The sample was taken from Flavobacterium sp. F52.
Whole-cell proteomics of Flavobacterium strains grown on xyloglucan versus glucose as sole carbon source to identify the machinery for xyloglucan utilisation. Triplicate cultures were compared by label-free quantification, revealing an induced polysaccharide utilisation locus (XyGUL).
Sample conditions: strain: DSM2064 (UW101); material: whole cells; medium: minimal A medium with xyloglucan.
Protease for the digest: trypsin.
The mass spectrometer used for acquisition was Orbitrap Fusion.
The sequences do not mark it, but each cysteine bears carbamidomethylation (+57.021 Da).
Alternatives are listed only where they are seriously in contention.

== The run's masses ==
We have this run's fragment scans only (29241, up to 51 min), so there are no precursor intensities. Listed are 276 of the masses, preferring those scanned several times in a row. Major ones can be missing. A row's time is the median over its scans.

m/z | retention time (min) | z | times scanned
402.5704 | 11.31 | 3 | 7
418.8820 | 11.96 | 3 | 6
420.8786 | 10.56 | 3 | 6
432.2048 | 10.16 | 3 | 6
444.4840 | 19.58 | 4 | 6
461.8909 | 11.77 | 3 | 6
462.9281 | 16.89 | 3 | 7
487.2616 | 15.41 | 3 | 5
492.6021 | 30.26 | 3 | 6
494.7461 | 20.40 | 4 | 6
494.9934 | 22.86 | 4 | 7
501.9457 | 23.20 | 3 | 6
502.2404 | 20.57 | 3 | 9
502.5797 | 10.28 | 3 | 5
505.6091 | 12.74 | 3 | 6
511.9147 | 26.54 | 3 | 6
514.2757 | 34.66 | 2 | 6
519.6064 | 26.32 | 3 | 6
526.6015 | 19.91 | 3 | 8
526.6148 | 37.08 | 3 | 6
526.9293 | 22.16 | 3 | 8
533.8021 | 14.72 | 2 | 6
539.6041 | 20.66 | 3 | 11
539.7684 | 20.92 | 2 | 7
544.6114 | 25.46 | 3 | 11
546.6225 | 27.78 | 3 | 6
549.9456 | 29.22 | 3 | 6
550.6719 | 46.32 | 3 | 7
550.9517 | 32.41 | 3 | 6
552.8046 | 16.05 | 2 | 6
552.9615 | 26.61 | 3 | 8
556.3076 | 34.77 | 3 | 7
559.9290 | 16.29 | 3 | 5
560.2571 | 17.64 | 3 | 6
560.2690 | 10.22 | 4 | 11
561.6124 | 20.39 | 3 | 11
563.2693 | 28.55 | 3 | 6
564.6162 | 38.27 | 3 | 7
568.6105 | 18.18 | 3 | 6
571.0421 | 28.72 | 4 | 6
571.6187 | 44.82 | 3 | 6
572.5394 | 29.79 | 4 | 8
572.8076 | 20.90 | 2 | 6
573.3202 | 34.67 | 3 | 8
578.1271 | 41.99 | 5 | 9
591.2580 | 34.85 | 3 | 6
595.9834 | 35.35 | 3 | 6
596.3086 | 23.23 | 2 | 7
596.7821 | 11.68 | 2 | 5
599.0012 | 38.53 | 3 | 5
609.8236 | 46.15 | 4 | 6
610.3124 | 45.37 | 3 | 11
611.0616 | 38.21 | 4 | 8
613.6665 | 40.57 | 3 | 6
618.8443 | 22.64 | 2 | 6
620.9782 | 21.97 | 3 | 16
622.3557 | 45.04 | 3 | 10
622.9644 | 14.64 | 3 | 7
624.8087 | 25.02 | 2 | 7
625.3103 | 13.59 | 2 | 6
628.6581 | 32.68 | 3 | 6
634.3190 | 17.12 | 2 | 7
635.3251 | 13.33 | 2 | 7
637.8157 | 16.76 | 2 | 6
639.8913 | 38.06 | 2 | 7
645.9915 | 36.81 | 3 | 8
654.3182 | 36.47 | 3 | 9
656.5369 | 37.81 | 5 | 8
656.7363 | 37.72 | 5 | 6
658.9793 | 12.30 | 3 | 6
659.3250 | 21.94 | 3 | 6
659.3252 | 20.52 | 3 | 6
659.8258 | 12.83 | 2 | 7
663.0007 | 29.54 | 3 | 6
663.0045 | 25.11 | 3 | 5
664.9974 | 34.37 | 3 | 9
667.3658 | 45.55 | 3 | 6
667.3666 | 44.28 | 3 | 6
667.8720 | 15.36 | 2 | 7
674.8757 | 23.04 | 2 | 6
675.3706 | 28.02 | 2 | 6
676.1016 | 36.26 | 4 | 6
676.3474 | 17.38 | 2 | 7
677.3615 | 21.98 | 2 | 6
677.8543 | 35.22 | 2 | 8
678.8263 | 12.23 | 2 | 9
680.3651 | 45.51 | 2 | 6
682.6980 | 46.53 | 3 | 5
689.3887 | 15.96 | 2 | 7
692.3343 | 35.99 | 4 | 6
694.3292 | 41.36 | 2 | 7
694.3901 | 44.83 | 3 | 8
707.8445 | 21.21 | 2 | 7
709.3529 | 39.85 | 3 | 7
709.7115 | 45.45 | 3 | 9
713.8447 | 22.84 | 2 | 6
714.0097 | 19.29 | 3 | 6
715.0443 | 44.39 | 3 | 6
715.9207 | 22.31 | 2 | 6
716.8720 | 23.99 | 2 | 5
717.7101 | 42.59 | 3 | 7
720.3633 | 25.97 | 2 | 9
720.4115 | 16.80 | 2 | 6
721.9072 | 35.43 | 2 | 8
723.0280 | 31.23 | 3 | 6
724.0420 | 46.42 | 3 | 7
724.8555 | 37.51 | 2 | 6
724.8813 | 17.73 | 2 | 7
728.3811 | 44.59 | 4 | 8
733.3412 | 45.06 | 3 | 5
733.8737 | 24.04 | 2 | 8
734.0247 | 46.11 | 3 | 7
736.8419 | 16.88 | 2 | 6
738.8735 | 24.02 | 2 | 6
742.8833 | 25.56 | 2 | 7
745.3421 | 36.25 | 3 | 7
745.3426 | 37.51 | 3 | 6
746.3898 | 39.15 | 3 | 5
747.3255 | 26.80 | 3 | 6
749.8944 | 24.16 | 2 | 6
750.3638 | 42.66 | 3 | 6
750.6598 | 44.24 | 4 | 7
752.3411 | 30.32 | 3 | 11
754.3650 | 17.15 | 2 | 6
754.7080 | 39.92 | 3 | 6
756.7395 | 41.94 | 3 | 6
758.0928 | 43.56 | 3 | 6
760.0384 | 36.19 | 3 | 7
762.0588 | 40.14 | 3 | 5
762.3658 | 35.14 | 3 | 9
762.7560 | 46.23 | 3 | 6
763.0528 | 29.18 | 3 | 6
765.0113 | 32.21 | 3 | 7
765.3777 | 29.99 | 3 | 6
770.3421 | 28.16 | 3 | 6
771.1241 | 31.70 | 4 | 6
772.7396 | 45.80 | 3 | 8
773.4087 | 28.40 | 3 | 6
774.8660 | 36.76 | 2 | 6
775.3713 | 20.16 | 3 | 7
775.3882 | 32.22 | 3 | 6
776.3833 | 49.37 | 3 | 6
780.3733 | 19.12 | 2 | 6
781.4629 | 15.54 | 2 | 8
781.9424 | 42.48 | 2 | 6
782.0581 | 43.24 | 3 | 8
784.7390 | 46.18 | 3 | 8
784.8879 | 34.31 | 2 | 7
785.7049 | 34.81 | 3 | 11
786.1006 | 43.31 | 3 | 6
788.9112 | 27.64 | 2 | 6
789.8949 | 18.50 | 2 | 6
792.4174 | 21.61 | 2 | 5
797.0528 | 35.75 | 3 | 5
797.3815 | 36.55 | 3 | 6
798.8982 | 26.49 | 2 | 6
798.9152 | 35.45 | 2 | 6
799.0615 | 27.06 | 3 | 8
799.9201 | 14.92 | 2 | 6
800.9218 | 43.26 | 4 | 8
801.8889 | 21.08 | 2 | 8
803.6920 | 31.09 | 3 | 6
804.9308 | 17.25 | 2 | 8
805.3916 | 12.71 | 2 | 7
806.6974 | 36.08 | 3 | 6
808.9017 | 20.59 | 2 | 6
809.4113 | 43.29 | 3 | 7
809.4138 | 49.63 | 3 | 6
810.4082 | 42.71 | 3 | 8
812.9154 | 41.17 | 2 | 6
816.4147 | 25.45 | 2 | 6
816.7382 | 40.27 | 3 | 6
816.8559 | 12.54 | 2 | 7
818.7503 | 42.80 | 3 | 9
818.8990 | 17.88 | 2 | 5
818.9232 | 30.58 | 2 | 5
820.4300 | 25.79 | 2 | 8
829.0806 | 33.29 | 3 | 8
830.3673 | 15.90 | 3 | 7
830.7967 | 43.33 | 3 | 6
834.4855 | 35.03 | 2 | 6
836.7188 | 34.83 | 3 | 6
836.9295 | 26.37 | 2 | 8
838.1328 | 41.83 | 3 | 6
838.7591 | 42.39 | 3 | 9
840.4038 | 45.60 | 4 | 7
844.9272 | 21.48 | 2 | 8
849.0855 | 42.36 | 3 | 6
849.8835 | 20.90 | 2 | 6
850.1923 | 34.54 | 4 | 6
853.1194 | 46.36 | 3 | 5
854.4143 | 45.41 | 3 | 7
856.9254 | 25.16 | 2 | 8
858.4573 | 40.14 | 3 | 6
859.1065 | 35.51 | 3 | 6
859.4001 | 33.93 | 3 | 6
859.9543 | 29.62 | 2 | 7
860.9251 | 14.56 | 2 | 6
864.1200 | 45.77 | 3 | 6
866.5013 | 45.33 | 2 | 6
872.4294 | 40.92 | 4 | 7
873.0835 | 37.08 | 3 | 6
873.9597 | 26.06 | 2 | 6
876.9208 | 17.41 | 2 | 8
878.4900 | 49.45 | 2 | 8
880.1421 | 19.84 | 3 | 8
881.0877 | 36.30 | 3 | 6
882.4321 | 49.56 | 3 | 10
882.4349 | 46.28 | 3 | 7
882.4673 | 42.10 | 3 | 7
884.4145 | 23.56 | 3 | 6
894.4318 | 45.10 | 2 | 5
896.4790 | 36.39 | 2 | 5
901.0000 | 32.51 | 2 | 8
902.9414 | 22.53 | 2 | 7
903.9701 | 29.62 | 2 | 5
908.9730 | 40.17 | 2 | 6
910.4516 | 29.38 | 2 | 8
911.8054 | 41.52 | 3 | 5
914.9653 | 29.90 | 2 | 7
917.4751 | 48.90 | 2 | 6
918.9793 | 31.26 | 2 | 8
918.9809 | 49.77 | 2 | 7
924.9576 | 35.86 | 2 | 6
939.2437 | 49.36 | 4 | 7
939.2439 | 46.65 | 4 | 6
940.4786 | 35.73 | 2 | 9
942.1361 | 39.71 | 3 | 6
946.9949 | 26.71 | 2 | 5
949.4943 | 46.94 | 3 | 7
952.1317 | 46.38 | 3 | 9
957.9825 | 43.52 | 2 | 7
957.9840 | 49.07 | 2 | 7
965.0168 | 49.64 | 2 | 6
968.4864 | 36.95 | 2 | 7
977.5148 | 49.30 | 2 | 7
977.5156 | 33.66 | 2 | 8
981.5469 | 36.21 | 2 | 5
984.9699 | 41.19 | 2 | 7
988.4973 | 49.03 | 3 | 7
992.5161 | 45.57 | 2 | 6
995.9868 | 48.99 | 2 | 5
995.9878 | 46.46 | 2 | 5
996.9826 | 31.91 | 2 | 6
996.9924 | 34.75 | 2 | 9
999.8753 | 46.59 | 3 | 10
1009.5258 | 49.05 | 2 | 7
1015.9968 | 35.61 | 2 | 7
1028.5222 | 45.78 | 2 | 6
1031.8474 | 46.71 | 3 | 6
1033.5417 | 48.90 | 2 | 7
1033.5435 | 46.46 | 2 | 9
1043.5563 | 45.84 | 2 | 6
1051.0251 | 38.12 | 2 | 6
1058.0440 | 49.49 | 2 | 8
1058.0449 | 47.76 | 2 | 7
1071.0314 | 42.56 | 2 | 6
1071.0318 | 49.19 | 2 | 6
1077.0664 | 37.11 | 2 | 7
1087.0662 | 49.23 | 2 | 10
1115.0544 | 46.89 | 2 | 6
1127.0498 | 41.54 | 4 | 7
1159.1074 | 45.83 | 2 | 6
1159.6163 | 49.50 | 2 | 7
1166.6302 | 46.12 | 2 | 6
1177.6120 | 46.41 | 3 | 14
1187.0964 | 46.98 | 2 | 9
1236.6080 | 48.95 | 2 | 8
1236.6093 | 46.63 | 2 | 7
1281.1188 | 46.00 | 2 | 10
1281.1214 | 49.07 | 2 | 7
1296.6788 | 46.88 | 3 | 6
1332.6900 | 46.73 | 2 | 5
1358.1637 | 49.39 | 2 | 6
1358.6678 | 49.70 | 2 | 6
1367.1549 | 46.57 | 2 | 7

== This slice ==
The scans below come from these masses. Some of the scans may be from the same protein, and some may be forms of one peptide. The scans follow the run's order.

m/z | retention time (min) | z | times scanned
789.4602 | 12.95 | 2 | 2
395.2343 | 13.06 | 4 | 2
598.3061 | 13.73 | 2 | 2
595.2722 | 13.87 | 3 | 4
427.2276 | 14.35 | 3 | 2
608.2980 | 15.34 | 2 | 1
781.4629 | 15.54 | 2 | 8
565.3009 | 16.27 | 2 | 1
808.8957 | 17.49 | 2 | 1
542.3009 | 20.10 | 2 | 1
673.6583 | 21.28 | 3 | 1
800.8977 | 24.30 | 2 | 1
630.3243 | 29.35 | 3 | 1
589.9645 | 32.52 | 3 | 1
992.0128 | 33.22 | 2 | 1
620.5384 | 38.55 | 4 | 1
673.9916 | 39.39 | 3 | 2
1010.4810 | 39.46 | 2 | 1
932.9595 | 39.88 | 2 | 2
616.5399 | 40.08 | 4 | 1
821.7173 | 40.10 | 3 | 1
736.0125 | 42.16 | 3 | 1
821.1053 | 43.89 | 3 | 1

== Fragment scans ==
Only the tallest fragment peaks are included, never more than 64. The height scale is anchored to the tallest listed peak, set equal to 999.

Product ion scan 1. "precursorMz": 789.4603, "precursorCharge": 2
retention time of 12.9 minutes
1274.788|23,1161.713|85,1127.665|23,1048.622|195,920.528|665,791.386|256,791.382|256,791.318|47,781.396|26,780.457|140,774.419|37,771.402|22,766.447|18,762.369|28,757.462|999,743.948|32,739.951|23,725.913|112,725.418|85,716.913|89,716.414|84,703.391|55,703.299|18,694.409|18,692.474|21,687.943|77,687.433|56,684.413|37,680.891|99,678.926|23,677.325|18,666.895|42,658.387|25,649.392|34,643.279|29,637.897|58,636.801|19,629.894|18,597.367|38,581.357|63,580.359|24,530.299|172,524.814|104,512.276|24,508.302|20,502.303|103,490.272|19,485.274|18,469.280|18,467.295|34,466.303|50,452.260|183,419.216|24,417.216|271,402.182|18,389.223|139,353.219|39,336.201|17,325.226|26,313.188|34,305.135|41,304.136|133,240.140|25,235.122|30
Ion assignments:
- y4+, 452.26
- y5+ +K, 580.36
- y7+ +SV, 766.45
- y9+ +PG, 920.53
- y10+ +K, 1048.62
- y10++, 524.81
- y11+ +I, 1161.71
- y11++, 581.36
- y12+ +I, 1274.79
- y12++, 637.90
- y13++ +V, 687.43
- b3+ +GM[Oxidation]V, 304.14
- b4+ +I, 417.22
- b5+ +I, 530.30
- b6+ +K, 658.39
- b13++, 680.89
- b14++ +A, 716.41
- y13-NH3++, 678.93
- b4-CH4SO+, 353.22
- b5-CH4SO+, 466.30
- a4+, 389.22
- a5+, 502.30
- p-CH4SO++, 757.46
- p-H2O++, 780.46
- b14++ isotope, 716.91
Rank 1: GM[Oxidation]VIIKPGSVKPHAK, probability 99%

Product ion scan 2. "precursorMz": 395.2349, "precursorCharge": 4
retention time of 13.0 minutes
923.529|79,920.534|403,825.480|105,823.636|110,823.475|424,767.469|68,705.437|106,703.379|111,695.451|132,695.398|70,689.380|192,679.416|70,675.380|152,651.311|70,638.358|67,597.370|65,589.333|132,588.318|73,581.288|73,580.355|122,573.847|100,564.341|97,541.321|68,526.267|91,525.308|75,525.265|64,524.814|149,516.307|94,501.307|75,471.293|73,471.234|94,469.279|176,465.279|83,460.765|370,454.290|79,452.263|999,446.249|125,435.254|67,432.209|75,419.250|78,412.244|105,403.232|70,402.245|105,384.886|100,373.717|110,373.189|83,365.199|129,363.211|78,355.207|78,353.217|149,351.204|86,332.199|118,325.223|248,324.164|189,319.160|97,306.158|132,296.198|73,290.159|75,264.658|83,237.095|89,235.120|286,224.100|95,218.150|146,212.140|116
The same neutral mass as scan 1, at another charge and at about the same time. The peaks in common include scan 1's y4+, y5+, y9+ and y10++.
Ion assignments:
- y2+ +AK, 218.15
- y3+ +H, 355.21
- y4+ +P, 452.26
- y5+ +K, 580.36
- y6+ +V, 679.42
- y8+ +GS, 823.48
- y8++, 412.24
- y9+ +P, 920.53
- y9++, 460.77
- y10++ +K, 524.81
- y8-H2O++, 403.23
- y10-NH3++, 516.31
- b4-CH4SO+, 353.22
- internal VKP, 325.22
- internal KPH, 363.21
- internal PGSVK, 469.28
Rank 1: GM[Oxidation]VIIKPGSVKPHAK, probability 99%

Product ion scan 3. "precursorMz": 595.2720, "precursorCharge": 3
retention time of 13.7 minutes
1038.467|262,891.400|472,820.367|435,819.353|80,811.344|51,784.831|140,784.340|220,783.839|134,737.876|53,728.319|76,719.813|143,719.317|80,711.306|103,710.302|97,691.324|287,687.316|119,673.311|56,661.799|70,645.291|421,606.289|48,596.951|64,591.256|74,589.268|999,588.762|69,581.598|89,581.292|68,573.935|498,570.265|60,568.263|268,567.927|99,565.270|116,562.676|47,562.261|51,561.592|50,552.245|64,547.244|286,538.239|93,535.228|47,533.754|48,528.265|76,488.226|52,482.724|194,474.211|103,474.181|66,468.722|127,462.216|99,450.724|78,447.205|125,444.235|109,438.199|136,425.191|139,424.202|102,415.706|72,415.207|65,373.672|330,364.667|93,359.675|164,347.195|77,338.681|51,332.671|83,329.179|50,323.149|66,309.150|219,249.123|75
Ion assignments:
- y3+ +EAK, 347.20
- y4+ +D, 462.22
- y6+ +TQ, 691.32
- y7+ +E, 820.37
- y8+ +A, 891.40
- y9+ +F, 1038.47
- y10++ +T, 570.27
- b5+, 645.29
- b5++, 323.15
- b6++ +T, 373.67
- b7++ +F, 447.21
- b8++ +A, 482.72
- b9++ +E, 547.24
- b11++ +TQ, 661.80
- b12++ +D, 719.32
- b13++ +E, 783.84
- b14++ +A, 819.35
- y3-H2O+, 329.18
- y6-H2O+, 673.31
- b4-CH4SO+, 444.24
- b5-CH4SO+, 581.29
- b6-H2O+, 728.32
- b6-H2O++, 364.67
- b7-H2O++, 438.20
- b8-NH3++, 474.21
- b9-H2O++, 538.24
- b10-H2O++, 588.76
- b12-H2O++, 710.30
- p-CH4SO+++, 573.94
- p-H2O+++, 589.27
- internal TF, 249.12
- internal ETQD, 474.18
- b13++ isotope, 784.34
Rank 1: RFM[Oxidation]GHTFAETQDEAK, probability 99%

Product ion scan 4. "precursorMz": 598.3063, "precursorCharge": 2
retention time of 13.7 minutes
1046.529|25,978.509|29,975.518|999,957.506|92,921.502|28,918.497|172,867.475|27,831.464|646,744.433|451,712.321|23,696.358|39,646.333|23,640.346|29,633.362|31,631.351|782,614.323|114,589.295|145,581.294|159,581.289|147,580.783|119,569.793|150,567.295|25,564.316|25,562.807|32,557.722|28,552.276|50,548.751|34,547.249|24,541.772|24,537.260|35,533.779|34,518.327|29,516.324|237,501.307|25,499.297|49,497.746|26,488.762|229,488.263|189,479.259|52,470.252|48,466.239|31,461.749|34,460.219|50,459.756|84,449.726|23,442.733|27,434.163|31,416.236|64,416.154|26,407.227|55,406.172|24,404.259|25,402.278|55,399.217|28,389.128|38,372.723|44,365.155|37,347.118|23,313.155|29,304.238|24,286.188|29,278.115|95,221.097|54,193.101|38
Ion assignments:
- y3+ +VKR, 402.28
- y4+ +N, 516.32
- y5+ +D, 631.35
- y6+ +I, 744.43
- y6++, 372.72
- y7+ +S, 831.46
- y7++, 416.24
- y8+ +S, 918.50
- y8++, 459.76
- y9+ +G, 975.52
- y9++, 488.26
- y10++ +Y, 569.79
- b3+ +GYG, 278.12
- y2-NH3+, 286.19
- y4-NH3+, 499.30
- y5-NH3+, 614.32
- y7-H2O++, 407.23
- y9-H2O+, 957.51
- y9-H2O++, 479.26
- b5-H2O+, 434.16
- b6-H2O+, 547.25
- p-H2O++, 589.30
- y9++ isotope, 488.76
Rank 1: GYGSSIDNVKR, probability 99%

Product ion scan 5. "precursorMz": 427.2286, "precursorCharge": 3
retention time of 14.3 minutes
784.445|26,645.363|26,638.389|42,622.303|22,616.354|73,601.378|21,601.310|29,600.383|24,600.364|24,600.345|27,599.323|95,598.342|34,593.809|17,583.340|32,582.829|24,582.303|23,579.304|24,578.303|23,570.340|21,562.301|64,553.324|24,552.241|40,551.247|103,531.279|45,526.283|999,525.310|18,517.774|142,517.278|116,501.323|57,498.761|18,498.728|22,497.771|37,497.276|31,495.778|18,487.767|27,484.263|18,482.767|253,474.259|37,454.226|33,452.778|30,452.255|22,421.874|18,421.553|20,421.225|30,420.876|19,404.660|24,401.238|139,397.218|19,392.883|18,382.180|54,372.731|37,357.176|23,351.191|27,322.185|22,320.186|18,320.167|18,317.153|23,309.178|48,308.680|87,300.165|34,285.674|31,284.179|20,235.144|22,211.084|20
Ion assignments:
- y4+, 501.32
- y5+ +D, 616.35
- y5++, 308.68
- y6++ +K, 372.73
- y7++ +G, 401.24
- y8++ +Y, 482.77
- y8+++, 322.19
- y9++ +S, 526.28
- y9+++, 351.19
- y10++ +I, 582.83
- y5-H2O+, 598.34
- y5-NH3+, 599.32
- y5-NH3++, 300.17
- y7-NH3+, 784.45
- y8-NH3++, 474.26
- y9-H2O++, 517.28
- y9-NH3++, 517.77
- p-H2O+++, 421.23
- p-NH3+++, 421.55
Rank 1: DISYGKDGIRR, probability 99%

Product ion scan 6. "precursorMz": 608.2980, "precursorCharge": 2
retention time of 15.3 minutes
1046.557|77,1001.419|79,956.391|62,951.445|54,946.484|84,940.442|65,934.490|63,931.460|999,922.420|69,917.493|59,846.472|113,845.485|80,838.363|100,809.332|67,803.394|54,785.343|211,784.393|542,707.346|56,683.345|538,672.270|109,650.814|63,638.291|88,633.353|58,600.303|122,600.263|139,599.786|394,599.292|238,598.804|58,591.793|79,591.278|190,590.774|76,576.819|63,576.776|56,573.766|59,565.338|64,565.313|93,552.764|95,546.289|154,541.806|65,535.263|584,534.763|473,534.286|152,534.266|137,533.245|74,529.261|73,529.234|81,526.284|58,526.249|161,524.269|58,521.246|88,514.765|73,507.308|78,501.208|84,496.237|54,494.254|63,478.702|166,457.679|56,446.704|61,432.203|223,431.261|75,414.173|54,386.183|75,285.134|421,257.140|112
Ion assignments:
- y4+, 431.26
- y5+ +D, 546.29
- y6+ +H, 683.35
- y7+ +T, 784.39
- y8+ +F, 931.46
- y9++ +H, 534.76
- b2+ +FH, 285.13
- b3+ +F, 432.20
- b4+ +T, 533.25
- b6+ +HD, 785.34
- b8+ +NG, 956.39
- b8++, 478.70
- y5-NH3+, 529.26
- a2+, 257.14
- p-H2O++, 599.29
- p-NH3++, 599.79
- internal HFT, 386.18
- internal FTHD, 501.21
- y9++ isotope, 535.26
Rank 1: FHFTHDNGIK, probability 99%
From: Gamma-glutamyl phosphate reductase (proA, A0A444VZV0, Flavobacterium anhuiense)

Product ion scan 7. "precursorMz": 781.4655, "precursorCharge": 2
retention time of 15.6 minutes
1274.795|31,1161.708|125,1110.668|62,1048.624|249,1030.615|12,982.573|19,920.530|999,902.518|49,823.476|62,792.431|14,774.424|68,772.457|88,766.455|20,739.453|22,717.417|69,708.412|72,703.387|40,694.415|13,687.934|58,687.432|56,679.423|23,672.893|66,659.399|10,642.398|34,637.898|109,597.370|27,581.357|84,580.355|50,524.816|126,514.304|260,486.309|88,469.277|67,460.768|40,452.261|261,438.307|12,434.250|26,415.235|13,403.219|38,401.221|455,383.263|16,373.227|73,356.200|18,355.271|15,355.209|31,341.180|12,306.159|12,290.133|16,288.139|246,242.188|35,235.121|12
Relative to scan 1, the neutral mass is about 15.99 Da lighter. The peaks in common include scan 1's y9+, y10+, y10++, y11+, y11++, y12+, y12++ and y13++. Shifted by that mass, divided by the ion's charge: scan 1's b3+ to 288.14, b4+ to 401.22, b5+ to 514.30, b6+ to 642.40, b13++ to 672.89.
Ion assignments:
- y3+ +HAK, 355.21
- y4+ +P, 452.26
- y5+ +K, 580.36
- y6+ +V, 679.42
- y7+ +S, 766.46
- y8+ +G, 823.48
- y9+ +P, 920.53
- y9++, 460.77
- y10+ +K, 1048.62
- y10++, 524.82
- y11+ +I, 1161.71
- y11++, 581.36
- y12+ +I, 1274.80
- y12++, 637.90
- y13++ +V, 687.43
- b3+ +GMV, 288.14
- b4+ +I, 401.22
- b5+ +I, 514.30
- b6+ +K, 642.40
- b7+ +P, 739.45
- b10+ +GSV, 982.57
- b11+ +K, 1110.67
- b13++ +PH, 672.89
- b14++ +A, 708.41
- y4-H2O+, 434.25
- y9-H2O+, 902.52
- y10-H2O+, 1030.62
- a4+, 373.23
- a5+, 486.31
- p-H2O++, 772.46
- internal IK, 242.19
- internal PGSV, 341.18
- internal IIK, 355.27
- internal PGSVK, 469.28
- y13++ isotope, 687.93
Rank 1: GMVIIKPGSVKPHAK, probability 99%

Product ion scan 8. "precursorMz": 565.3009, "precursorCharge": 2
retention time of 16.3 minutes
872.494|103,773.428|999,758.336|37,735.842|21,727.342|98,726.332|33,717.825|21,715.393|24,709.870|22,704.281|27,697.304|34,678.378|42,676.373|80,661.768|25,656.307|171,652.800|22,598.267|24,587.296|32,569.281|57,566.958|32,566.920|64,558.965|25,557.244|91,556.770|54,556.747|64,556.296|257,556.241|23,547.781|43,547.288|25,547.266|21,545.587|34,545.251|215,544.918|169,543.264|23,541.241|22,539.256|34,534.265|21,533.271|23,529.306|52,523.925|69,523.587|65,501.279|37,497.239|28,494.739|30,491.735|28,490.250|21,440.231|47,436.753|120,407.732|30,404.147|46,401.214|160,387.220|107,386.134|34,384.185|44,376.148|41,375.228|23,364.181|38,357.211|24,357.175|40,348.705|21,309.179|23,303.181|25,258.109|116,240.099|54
Ion assignments:
- y3+ +PER, 401.21
- y4+ +K, 529.31
- y5+ +F, 676.37
- y6+ +P, 773.43
- y6++, 387.22
- y7+ +V, 872.49
- y7++, 436.75
- b2+ +EQ, 258.11
- b3+ +V, 357.18
- y3-NH3+, 384.19
- b2-H2O+, 240.10
- p-H2O++, 556.30
Rank 1: EQVPFKPER, probability 99%

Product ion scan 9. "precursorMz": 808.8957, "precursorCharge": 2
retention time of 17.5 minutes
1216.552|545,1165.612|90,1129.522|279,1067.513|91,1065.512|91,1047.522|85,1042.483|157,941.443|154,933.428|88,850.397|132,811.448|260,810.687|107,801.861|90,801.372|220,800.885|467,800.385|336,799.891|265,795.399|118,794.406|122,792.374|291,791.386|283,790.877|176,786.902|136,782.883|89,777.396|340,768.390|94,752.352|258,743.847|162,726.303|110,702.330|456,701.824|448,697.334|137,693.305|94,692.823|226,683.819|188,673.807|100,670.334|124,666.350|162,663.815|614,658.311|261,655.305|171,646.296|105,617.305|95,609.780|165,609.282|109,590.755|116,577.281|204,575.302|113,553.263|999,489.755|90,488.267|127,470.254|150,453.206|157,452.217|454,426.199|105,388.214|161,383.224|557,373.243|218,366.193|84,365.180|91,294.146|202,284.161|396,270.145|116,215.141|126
Ion assignments:
- y2+ +M[Oxidation]K, 294.15
- y3+ +A, 365.18
- y4+ +S, 452.22
- y5+ +T, 553.26
- y6+ +I, 666.35
- y7+ +Q, 794.41
- y8+ +M[Oxidation], 941.44
- y9+ +T, 1042.48
- y10+ +S, 1129.52
- y11+ +S, 1216.55
- y12++ +V, 658.31
- y13++ +S, 701.82
- y14++ +T, 752.35
- b2+ +IT, 215.14
- b5+ +SVS, 488.27
- b6+ +S, 575.30
- y13-H2O++, 692.82
- y13-NH3++, 693.31
- y14-NH3++, 743.85
- b3-H2O+, 284.16
- b4-H2O+, 383.22
- b5-H2O+, 470.25
- b9-H2O+, 933.43
- p-H2O++, 799.89
- p-NH3++, 800.39
- y13++ isotope, 702.33
- p-NH3++ isotope, 800.89
Rank 1: ITSVSSTM[Oxidation]QITSAM[Oxidation]K, probability 99%
From: ATP synthase gamma chain (atpG, A0ABY0LAS5, Flavobacterium anhuiense)

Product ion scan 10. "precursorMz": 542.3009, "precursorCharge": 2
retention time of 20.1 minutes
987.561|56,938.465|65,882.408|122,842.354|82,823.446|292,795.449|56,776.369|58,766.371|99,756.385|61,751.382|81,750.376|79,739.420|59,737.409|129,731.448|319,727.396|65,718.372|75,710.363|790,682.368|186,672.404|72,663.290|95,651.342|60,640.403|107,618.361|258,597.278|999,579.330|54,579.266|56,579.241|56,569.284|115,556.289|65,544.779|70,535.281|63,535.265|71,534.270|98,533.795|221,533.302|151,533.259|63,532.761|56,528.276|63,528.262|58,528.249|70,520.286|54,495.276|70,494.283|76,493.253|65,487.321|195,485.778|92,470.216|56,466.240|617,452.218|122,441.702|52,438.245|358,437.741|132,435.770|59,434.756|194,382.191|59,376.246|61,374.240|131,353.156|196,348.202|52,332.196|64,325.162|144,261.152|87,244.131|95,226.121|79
Ion assignments:
- y2+ +NK, 261.15
- y3+ +L, 374.24
- y4+ +I, 487.32
- y5+ +M, 618.36
- y6+ +I, 731.45
- y7++ +H, 434.76
- b4+, 353.16
- b5+ +I, 466.24
- b6+ +M, 597.28
- b7+ +I, 710.36
- b8+ +L, 823.45
- y2-NH3+, 244.13
- b6-H2O+, 579.27
- a4+, 325.16
- a5+, 438.25
- a6+, 569.28
- a7+, 682.37
- a8+, 795.45
- p-H2O++, 533.30
- p-NH3++, 533.80
- internal HIM, 382.19
- internal HIMI, 495.28
Rank 1: GGTHIMILNK, probability 99%
From: Alpha/beta hydrolase family protein (FLACOL_01052, A0A2N9P9L9, Flavobacterium columnare)

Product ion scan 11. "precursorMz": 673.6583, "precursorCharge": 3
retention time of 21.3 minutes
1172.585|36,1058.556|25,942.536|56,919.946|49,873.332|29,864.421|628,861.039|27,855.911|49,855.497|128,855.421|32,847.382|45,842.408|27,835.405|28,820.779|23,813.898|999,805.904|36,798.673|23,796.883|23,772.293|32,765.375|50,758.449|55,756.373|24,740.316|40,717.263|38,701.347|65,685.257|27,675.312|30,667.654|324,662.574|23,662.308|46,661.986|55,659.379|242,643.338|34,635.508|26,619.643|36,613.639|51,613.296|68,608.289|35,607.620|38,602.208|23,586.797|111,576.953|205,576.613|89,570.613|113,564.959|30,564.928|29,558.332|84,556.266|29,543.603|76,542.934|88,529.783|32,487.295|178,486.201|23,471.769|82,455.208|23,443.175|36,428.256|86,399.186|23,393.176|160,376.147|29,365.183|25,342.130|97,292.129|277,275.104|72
Ion assignments:
- y4+, 487.30
- y5+ +A, 558.33
- y6+ +T, 659.38
- y7+ +V, 758.45
- y8+ +P, 855.50
- y8++, 428.26
- y9+ +S, 942.54
- y9++, 471.77
- y11+ +N[Deamidated]D, 1172.59
- y11++, 586.80
- y12++ +I, 643.34
- y14++ +ED, 765.38
- y15++ +P, 813.90
- y15+++, 542.93
- y16++ +T, 864.42
- y16+++, 576.61
- b2+ +YQ, 292.13
- b3+ +T, 393.18
- b7+, 847.38
- y14-H2O++, 756.37
- y16-H2O++, 855.42
- y16-NH3++, 855.91
- y17-NH3++, 919.95
- b2-NH3+, 275.10
- b3-NH3+, 376.15
- b6-NH3+, 717.26
- a3+, 365.18
- p-H2O+++, 667.65
- internal PED, 342.13
- internal DSPV, 399.19
- internal TPED, 443.18
- internal PEDI, 455.21
Rank 1: YQTPEDIN[Deamidated]DSPVTAPSKR, probability 75%

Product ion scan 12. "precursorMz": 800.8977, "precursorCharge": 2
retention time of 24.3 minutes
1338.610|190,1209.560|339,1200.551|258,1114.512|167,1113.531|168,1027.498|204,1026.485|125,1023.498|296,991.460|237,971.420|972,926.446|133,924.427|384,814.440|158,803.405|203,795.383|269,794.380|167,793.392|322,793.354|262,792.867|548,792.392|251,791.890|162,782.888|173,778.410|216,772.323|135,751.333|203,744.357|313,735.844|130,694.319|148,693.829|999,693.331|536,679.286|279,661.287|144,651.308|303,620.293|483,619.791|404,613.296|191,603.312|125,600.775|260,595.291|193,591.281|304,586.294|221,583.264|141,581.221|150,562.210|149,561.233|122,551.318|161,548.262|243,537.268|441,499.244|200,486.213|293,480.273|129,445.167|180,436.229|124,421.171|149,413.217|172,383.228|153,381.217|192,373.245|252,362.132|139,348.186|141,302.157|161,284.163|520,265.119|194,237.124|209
Relative to scan 9, the neutral mass is about 16.00 Da lighter. Shifted by that mass: that scan's y4+ to 436.23, y5+ to 537.27, y7+ to 778.41, y9+ to 1026.49, y10+ to 1113.53.
Ion assignments:
- y4+, 436.23
- y5+ +T, 537.27
- y7+ +QI, 778.41
- y9+ +TM[Oxidation], 1026.49
- y10+ +S, 1113.53
- y11+ +S, 1200.55
- y11++, 600.78
- y13++ +SV, 693.83
- y14++ +T, 744.36
- y10-H2O++, 548.26
- y14-NH3++, 735.84
- b3-H2O+, 284.16
- b4-H2O+, 383.23
- p-H2O++, 791.89
- p-NH3++, 792.39
Rank 1: ITSVSSTM[Oxidation]QITSAMK, probability 99%
From: ATP synthase gamma chain (atpG, A0ABY0LAS5, Flavobacterium anhuiense)
Likely co-fragmented peptide: TYEGEVEDEAVYAK (2+), giving b2+ 265.12, y5+ 551.32, y7+ 795.38, y8+ 924.43, y9+ 1023.50, y11+ 1209.56

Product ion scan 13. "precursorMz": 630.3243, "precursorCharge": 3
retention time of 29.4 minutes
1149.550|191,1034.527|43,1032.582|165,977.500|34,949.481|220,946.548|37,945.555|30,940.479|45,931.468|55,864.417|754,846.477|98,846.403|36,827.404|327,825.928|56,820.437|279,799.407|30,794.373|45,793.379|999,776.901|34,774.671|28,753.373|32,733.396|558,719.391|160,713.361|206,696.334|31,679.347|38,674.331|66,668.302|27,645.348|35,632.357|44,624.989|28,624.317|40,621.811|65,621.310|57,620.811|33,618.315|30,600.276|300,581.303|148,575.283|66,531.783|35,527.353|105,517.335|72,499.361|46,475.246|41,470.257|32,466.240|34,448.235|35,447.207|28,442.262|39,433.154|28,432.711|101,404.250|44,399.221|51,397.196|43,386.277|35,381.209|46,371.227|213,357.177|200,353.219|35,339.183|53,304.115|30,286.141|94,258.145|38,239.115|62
Ion assignments:
- y3+ +KEK, 404.25
- y4+ +I, 517.34
- y5+ +D, 632.36
- y6+ +S, 719.39
- y7+ +T, 820.44
- y8+ +E, 949.48
- y8++, 475.25
- y9++ +I, 531.78
- y11++ +LN, 645.35
- y14++ +VFD, 825.93
- b2+ +TH, 239.12
- b5+ +VFD, 600.28
- b6+ +L, 713.36
- b7+ +N, 827.40
- b8+ +I, 940.48
- y2-H2O+, 258.15
- y8-H2O+, 931.47
- y8-H2O++, 466.24
- a7+, 799.41
- p-H2O+++, 624.32
- internal TSD, 304.12
- internal IKE-H2O, 353.22
- internal NIE, 357.18
- internal IKE, 371.23
- internal ETSD, 433.15
- internal LNIE, 470.26
Rank 1: THVFDLNIETSDIKEK, probability 99%

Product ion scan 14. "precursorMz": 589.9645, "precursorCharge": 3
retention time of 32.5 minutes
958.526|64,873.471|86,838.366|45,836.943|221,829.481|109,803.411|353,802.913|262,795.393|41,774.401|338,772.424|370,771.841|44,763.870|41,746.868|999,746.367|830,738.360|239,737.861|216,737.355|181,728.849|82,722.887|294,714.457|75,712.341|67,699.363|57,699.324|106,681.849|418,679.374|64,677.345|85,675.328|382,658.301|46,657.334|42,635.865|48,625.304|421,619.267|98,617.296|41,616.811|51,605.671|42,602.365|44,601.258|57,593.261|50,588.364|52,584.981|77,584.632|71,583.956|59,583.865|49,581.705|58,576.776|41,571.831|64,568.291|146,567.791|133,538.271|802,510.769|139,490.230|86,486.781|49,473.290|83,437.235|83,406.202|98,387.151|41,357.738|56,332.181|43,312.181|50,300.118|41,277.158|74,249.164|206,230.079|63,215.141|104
Ion assignments:
- y2+ +HR, 312.18
- y4+ +PE, 538.27
- y5+ +H, 675.33
- y6+ +V, 774.40
- y7+ +V, 873.47
- y7++, 437.24
- y8++ +F, 510.77
- y9++ +N, 567.79
- y10++ +D, 625.30
- y11++ +I, 681.85
- y12++ +E, 746.37
- y13++ +L, 802.91
- b2+ +YL, 277.16
- b3+ +E, 406.20
- b12++, 728.85
- y5-H2O+, 657.33
- y5-NH3+, 658.30
- y12-H2O++, 737.36
- y12-NH3++, 737.86
- a2+, 249.16
- p-H2O+++, 583.96
- internal IDNF, 490.23
- y9++ isotope, 568.29
- y12-NH3++ isotope, 738.36
- y12++ isotope, 746.87
- y13++ isotope, 803.41
Rank 1: YLEIDNFVVHPEHR, probability 99%

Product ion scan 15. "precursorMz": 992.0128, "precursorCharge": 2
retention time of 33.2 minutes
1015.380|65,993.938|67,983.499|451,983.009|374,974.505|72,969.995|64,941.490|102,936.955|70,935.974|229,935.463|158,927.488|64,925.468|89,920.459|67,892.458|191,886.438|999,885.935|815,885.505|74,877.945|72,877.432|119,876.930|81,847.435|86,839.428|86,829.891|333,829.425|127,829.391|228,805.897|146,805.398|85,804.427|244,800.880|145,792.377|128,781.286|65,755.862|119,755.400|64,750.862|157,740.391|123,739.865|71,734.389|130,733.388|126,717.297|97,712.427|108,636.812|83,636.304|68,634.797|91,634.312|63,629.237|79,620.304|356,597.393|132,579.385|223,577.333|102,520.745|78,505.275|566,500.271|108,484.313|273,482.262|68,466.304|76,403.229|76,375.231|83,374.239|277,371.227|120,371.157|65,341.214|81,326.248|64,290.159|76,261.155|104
Ion assignments:
- y2+ +NK, 261.16
- y3+ +I, 374.24
- y4+ +M, 505.28
- y5+ +D, 620.30
- y6+ +I, 733.39
- y7+ +A, 804.43
- y8+ +H, 941.49
- y11++ +SQD, 636.30
- y14++ +TID, 800.88
- y15++ +G, 829.39
- y16++ +I, 885.94
- y17++ +V, 935.46
- b3+ +IVI, 326.25
- b5+ +GT, 484.31
- b6+ +I, 597.39
- b7+ +D, 712.43
- b14++, 739.87
- b15++ +M, 805.40
- y14-NH3++, 792.38
- y16-H2O++, 876.93
- y16-NH3++, 877.43
- b5-H2O+, 466.30
- b6-H2O+, 579.39
- p-H2O++, 983.01
- p-NH3++, 983.50
- internal VIGT, 371.23
- b15++ isotope, 805.90
- y15++ isotope, 829.89
- y16++ isotope, 886.44
Rank 1: IVIGTIDSQDHAIDMINK, probability 99%
From: Gamma-glutamyl phosphate reductase (proA, A0A444VZV0, Flavobacterium anhuiense)

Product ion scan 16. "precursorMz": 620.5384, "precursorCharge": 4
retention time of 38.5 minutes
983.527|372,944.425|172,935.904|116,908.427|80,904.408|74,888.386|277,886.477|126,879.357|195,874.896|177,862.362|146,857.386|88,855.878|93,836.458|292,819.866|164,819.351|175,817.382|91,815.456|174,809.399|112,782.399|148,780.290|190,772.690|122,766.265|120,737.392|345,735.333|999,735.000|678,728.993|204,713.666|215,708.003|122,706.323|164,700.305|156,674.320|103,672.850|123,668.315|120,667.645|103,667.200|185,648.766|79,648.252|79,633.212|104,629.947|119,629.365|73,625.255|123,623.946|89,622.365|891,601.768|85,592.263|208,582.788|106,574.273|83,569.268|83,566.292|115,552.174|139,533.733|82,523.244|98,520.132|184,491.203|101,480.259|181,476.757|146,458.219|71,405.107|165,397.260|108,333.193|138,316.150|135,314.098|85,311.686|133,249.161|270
Ion assignments:
- y2+ +WK, 333.19
- y3+ +F, 480.26
- y8++, 569.27
- y10++ +M[Oxidation]D, 700.31
- y12++ +TH, 819.35
- y13+++ +H, 592.26
- y14++ +L, 944.43
- y14+++, 629.95
- y15+++ +I, 667.65
- y17+++ +SD, 735.00
- y18+++ +L, 772.69
- y13-NH3++, 879.36
- y14-NH3++, 935.90
- a2+, 249.16
- internal LSD, 316.15
- y17+++ isotope, 735.33
Rank 1: YLSDILHTHM[Oxidation]DYDEHLFWK, probability 99%

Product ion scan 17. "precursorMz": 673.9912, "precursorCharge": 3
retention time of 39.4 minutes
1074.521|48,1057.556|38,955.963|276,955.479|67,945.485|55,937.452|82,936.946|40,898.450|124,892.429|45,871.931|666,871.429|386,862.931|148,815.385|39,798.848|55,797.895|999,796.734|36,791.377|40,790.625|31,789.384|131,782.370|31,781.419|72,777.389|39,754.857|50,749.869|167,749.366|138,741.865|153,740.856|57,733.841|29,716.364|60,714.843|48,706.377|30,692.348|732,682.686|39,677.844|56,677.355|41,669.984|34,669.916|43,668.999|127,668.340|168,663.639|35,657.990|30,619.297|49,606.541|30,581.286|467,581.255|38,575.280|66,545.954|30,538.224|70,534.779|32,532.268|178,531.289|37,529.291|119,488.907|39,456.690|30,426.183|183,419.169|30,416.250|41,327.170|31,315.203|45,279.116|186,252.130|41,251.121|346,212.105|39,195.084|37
Ion assignments:
- y3+ +PAK, 315.20
- y4+ +T, 416.25
- y6+ +HD, 668.34
- y7+ +L, 781.42
- y9+ +IY, 1057.56
- y9++, 529.29
- y12++ +PND, 692.35
- y13++ +N, 749.37
- y14++ +P, 797.90
- y14+++, 532.27
- y15++ +F, 871.43
- y15+++, 581.29
- y16++ +M, 936.95
- b2+ +FM, 279.12
- b3+ +F, 426.18
- y13-NH3++, 740.86
- y14-NH3++, 789.38
- a2+, 251.12
- internal PNPND, 538.22
- internal PNDIYL, 716.36
- y13++ isotope, 749.87
- y15++ isotope, 871.93
- y16++ isotope, 937.45
Rank 1: FMFPNPNDIYLHDTPAK, probability 99%

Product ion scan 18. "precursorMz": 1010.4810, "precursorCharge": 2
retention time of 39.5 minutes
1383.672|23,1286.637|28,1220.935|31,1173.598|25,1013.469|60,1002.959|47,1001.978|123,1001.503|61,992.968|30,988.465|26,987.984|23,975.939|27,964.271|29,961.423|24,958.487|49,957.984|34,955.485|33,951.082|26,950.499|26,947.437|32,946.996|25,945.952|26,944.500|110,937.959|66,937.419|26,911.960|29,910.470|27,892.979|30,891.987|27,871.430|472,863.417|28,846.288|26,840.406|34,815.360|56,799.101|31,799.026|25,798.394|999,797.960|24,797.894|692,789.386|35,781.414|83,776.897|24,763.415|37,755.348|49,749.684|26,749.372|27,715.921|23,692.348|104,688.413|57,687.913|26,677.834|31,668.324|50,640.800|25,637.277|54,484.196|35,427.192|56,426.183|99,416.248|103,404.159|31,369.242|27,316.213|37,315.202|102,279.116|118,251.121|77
The same neutral mass as scan 17, at another charge and at about the same time. Shared peaks include scan 17's y3+, y4+, y6+, y7+, y12++, y13++, y14++ and y15++.
Ion assignments:
- y3+ +PAK, 315.20
- y4+ +T, 416.25
- y6+ +HD, 668.32
- y7+ +L, 781.41
- y8+ +Y, 944.50
- y11+ +NDI, 1286.64
- y12+ +P, 1383.67
- y12++, 692.35
- y13++ +N, 749.37
- y14++ +P, 797.89
- y15++ +F, 871.43
- b2+ +FM, 279.12
- b3+ +F, 426.18
- b5+ +PN, 637.28
- b16++, 937.42
- y7-H2O+, 763.42
- y14-NH3++, 789.39
- a2+, 251.12
- p-NH3++, 1001.98
- y14++ isotope, 798.39
Rank 1: FMFPNPNDIYLHDTPAK, probability 99%

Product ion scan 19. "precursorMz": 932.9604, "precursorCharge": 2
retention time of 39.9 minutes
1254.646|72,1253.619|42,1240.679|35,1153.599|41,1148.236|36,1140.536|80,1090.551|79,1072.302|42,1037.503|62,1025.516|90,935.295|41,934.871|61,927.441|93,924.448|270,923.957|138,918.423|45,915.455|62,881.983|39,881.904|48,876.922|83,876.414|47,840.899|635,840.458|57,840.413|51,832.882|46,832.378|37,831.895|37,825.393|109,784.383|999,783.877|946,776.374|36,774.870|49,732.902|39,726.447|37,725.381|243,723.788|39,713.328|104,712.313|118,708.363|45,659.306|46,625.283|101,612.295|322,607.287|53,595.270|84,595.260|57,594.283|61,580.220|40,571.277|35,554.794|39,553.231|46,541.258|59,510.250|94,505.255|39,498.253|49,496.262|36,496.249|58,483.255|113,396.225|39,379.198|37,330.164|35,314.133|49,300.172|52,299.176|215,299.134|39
Ion assignments:
- y4+, 510.25
- y5+ +D, 625.28
- y6+ +S, 712.31
- y7+ +L, 825.39
- y9+ +SL, 1025.52
- y10+ +D, 1140.54
- y11+ +I, 1253.62
- y14++ +PSE, 783.88
- y15++ +N, 840.90
- y16++ +A, 876.41
- b3+ +IAN, 299.18
- b4+ +P, 396.23
- b5+ +S, 483.26
- b6+ +E, 612.30
- b7+ +I, 725.38
- b8+ +D, 840.41
- b9+ +S, 927.44
- b11+ +LL, 1153.60
- y14-H2O++, 774.87
- y15-H2O++, 831.90
- y15-NH3++, 832.38
- b4-NH3+, 379.20
- b6-H2O+, 594.28
- b6-NH3+, 595.27
- b7-NH3+, 708.36
- p-H2O++, 923.96
- p-NH3++, 924.45
- internal NPS, 299.13
- internal PSE, 314.13
- internal SEI, 330.16
- y14++ isotope, 784.38
- y15-NH3++ isotope, 832.88
- y16++ isotope, 876.92
Rank 1: IANPSEIDSLLSDEAYK, probability 99%

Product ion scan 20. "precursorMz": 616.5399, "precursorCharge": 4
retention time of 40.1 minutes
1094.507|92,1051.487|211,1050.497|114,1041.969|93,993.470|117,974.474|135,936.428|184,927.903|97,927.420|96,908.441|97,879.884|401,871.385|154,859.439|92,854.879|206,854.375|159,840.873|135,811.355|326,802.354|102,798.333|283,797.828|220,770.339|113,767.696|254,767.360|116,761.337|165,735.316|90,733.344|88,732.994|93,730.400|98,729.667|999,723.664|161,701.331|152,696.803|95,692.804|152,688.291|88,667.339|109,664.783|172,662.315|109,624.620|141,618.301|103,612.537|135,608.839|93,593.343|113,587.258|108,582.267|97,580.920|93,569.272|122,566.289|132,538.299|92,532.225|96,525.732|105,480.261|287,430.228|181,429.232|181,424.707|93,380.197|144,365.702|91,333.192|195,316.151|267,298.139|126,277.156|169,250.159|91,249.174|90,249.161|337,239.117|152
Relative to scan 16, the neutral mass is about 15.99 Da lighter. The peaks in common include scan 16's y2+, y3+ and y8++. Shifted by that mass, divided by the ion's charge: scan 16's y12++ to 811.36, y14++ to 936.43, y14+++ to 624.62, y15+++ to 662.32, y17+++ to 729.67.
Ion assignments:
- y2+ +WK, 333.19
- y3+ +F, 480.26
- y4+ +L, 593.34
- y5+ +H, 730.40
- y5++, 365.70
- y6+ +E, 859.44
- y6++, 430.23
- y7+ +D, 974.47
- y8++ +Y, 569.27
- y12++, 811.36
- y13++ +H, 879.88
- y14++ +L, 936.43
- y14+++, 624.62
- y15+++ +I, 662.32
- y16++ +D, 1050.50
- y17+++ +S, 729.67
- y18+++ +L, 767.36
- b2+ +YL, 277.16
- y12-H2O++, 802.35
- y13-NH3++, 871.39
- y14-H2O++, 927.42
- y14-NH3++, 927.90
- y16-NH3++, 1041.97
- a2+, 249.16
- internal LSD-H2O, 298.14
- internal LSD, 316.15
- internal LSDI, 429.23
- y18+++ isotope, 767.70
Rank 1: YLSDILHTHMDYDEHLFWK, probability 99%

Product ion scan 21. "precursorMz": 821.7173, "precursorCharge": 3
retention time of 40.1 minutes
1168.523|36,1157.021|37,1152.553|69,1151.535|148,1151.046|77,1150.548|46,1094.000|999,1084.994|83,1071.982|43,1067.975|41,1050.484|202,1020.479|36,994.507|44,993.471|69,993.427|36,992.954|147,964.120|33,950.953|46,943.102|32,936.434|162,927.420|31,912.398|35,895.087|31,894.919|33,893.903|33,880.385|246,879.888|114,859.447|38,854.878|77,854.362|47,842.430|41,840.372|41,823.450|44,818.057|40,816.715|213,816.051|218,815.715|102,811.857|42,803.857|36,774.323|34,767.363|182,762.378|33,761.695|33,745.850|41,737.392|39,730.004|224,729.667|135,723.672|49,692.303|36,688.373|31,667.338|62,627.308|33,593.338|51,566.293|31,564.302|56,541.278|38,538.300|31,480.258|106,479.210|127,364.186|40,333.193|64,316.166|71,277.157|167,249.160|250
Same neutral mass as scan 20, in a different charge state and at about the same time. The peaks in common include scan 20's y3+, y4+, y6+, y13++, y14++, y16++, y17+++ and y18+++.
Ion assignments:
- y2+ +WK, 333.19
- y3+ +F, 480.26
- y4+ +L, 593.34
- y6+ +EH, 859.45
- y10++, 692.30
- y13++ +HTH, 879.89
- y14++ +L, 936.43
- y15++ +I, 992.95
- y16++ +D, 1050.48
- y17++ +S, 1094.00
- y17+++, 729.67
- y18++ +L, 1150.55
- y18+++, 767.36
- b2+ +YL, 277.16
- b3+ +S, 364.19
- b4+ +D, 479.21
- b7+ +ILH, 842.43
- y2-NH3+, 316.17
- y14-H2O++, 927.42
- y17-H2O++, 1084.99
- a2+, 249.16
- p-H2O+++, 815.72
- p-NH3+++, 816.05
- y17+++ isotope, 730.00
- y18++ isotope, 1151.05
Rank 1: YLSDILHTHMDYDEHLFWK, probability 99%

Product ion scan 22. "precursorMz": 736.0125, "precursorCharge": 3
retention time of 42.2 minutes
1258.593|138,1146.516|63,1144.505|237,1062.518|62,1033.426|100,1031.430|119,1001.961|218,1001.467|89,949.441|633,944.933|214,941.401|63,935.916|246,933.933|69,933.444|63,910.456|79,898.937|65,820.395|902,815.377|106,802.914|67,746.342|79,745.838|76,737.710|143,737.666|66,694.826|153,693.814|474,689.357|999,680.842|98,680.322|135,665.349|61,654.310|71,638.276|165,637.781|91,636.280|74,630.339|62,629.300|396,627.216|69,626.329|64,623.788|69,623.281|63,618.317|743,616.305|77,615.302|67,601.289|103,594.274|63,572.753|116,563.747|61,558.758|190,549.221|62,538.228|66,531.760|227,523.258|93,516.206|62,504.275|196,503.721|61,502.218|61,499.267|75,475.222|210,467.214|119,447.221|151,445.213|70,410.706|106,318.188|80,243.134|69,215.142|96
Ion assignments:
- y4+, 504.28
- y5+ +N, 618.32
- y6+ +A, 689.36
- y7+ +M, 820.40
- y7++, 410.71
- y8+ +E, 949.44
- y8++, 475.22
- y9+ +L, 1062.52
- y9++, 531.76
- y16++, 944.93
- y17++ +I, 1001.47
- b4+, 447.22
- b9+, 1031.43
- b9++, 516.21
- b10+ +I, 1144.51
- b10++, 572.75
- b11++ +L, 629.30
- b12++ +E, 693.81
- y5-NH3+, 601.29
- y9-NH3++, 523.26
- y12-H2O++, 680.32
- y16-H2O++, 935.92
- b10-H2O++, 563.75
- internal IE, 243.13
Rank 1: GFIEMNHDSILEMANELSR, probability 99%

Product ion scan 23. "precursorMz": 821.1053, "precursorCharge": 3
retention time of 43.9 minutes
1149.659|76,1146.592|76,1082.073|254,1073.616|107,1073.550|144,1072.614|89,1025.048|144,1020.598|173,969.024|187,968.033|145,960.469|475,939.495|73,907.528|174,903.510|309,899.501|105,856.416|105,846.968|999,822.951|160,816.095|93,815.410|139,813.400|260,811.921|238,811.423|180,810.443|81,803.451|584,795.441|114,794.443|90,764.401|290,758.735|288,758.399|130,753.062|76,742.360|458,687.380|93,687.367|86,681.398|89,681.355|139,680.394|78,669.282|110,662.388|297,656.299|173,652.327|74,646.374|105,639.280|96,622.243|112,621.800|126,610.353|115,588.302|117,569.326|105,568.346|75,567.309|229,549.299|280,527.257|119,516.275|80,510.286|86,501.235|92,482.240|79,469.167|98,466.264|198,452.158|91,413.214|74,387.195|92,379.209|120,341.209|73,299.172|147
Ion assignments:
- y4+, 567.31
- y5+ +N, 681.36
- y6+ +L, 794.44
- y7+ +L, 907.53
- y8+ +L, 1020.60
- y10++ +AQ, 610.35
- y12++ +AA, 681.40
- y14++ +PF, 803.45
- y15++ +S, 846.97
- y16++ +I, 903.51
- y17++ +E, 968.03
- y18++ +N, 1025.05
- y19++ +N, 1082.07
- y20+++ +Q, 764.40
- b3+ +AVQ, 299.17
- b4+ +N, 413.21
- b5+ +N, 527.26
- b6+ +E, 656.30
- b8+ +IS, 856.42
- y4-H2O+, 549.30
- y19-NH3++, 1073.55
- b6-NH3+, 639.28
Rank 1: AVQNNEISPFAAAQLLLNEYKK, probability 99%

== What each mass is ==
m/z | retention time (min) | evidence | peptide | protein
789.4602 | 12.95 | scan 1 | GM[Oxidation]VIIKPGSVKPHAK | -
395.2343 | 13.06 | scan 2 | GM[Oxidation]VIIKPGSVKPHAK | -
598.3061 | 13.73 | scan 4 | GYGSSIDNVKR | -
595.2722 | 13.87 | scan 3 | RFM[Oxidation]GHTFAETQDEAK | -
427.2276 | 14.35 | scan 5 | DISYGKDGIRR | -
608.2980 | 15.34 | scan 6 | FHFTHDNGIK | proA
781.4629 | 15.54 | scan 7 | GMVIIKPGSVKPHAK | -
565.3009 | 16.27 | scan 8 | EQVPFKPER | -
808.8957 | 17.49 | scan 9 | ITSVSSTM[Oxidation]QITSAM[Oxidation]K | atpG
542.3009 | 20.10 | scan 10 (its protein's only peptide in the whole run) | GGTHIMILNK | Alpha/beta hydrolase family protein (A0A2N9P9L9) (rests on one peptide)
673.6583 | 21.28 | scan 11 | YQTPEDIN[Deamidated]DSPVTAPSKR (uncertain) | -
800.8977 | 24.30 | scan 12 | ITSVSSTM[Oxidation]QITSAMK | atpG
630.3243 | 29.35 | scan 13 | THVFDLNIETSDIKEK | -
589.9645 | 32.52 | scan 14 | YLEIDNFVVHPEHR | -
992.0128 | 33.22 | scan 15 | IVIGTIDSQDHAIDMINK | proA
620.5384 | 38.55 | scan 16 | YLSDILHTHM[Oxidation]DYDEHLFWK | -
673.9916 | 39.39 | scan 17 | FMFPNPNDIYLHDTPAK | -
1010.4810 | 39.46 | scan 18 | FMFPNPNDIYLHDTPAK | -
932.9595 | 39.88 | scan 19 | IANPSEIDSLLSDEAYK | -
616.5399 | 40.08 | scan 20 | YLSDILHTHMDYDEHLFWK | -
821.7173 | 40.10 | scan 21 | YLSDILHTHMDYDEHLFWK | -
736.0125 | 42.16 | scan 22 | GFIEMNHDSILEMANELSR | -
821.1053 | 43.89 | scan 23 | AVQNNEISPFAAAQLLLNEYKK | -

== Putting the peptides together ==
- Scans 6 and 15: 2 peptides of Gamma-glutamyl phosphate reductase (proA, A0A444VZV0, Flavobacterium anhuiense). These scans cover residues 78-87 and 299-316 of its 397 residues.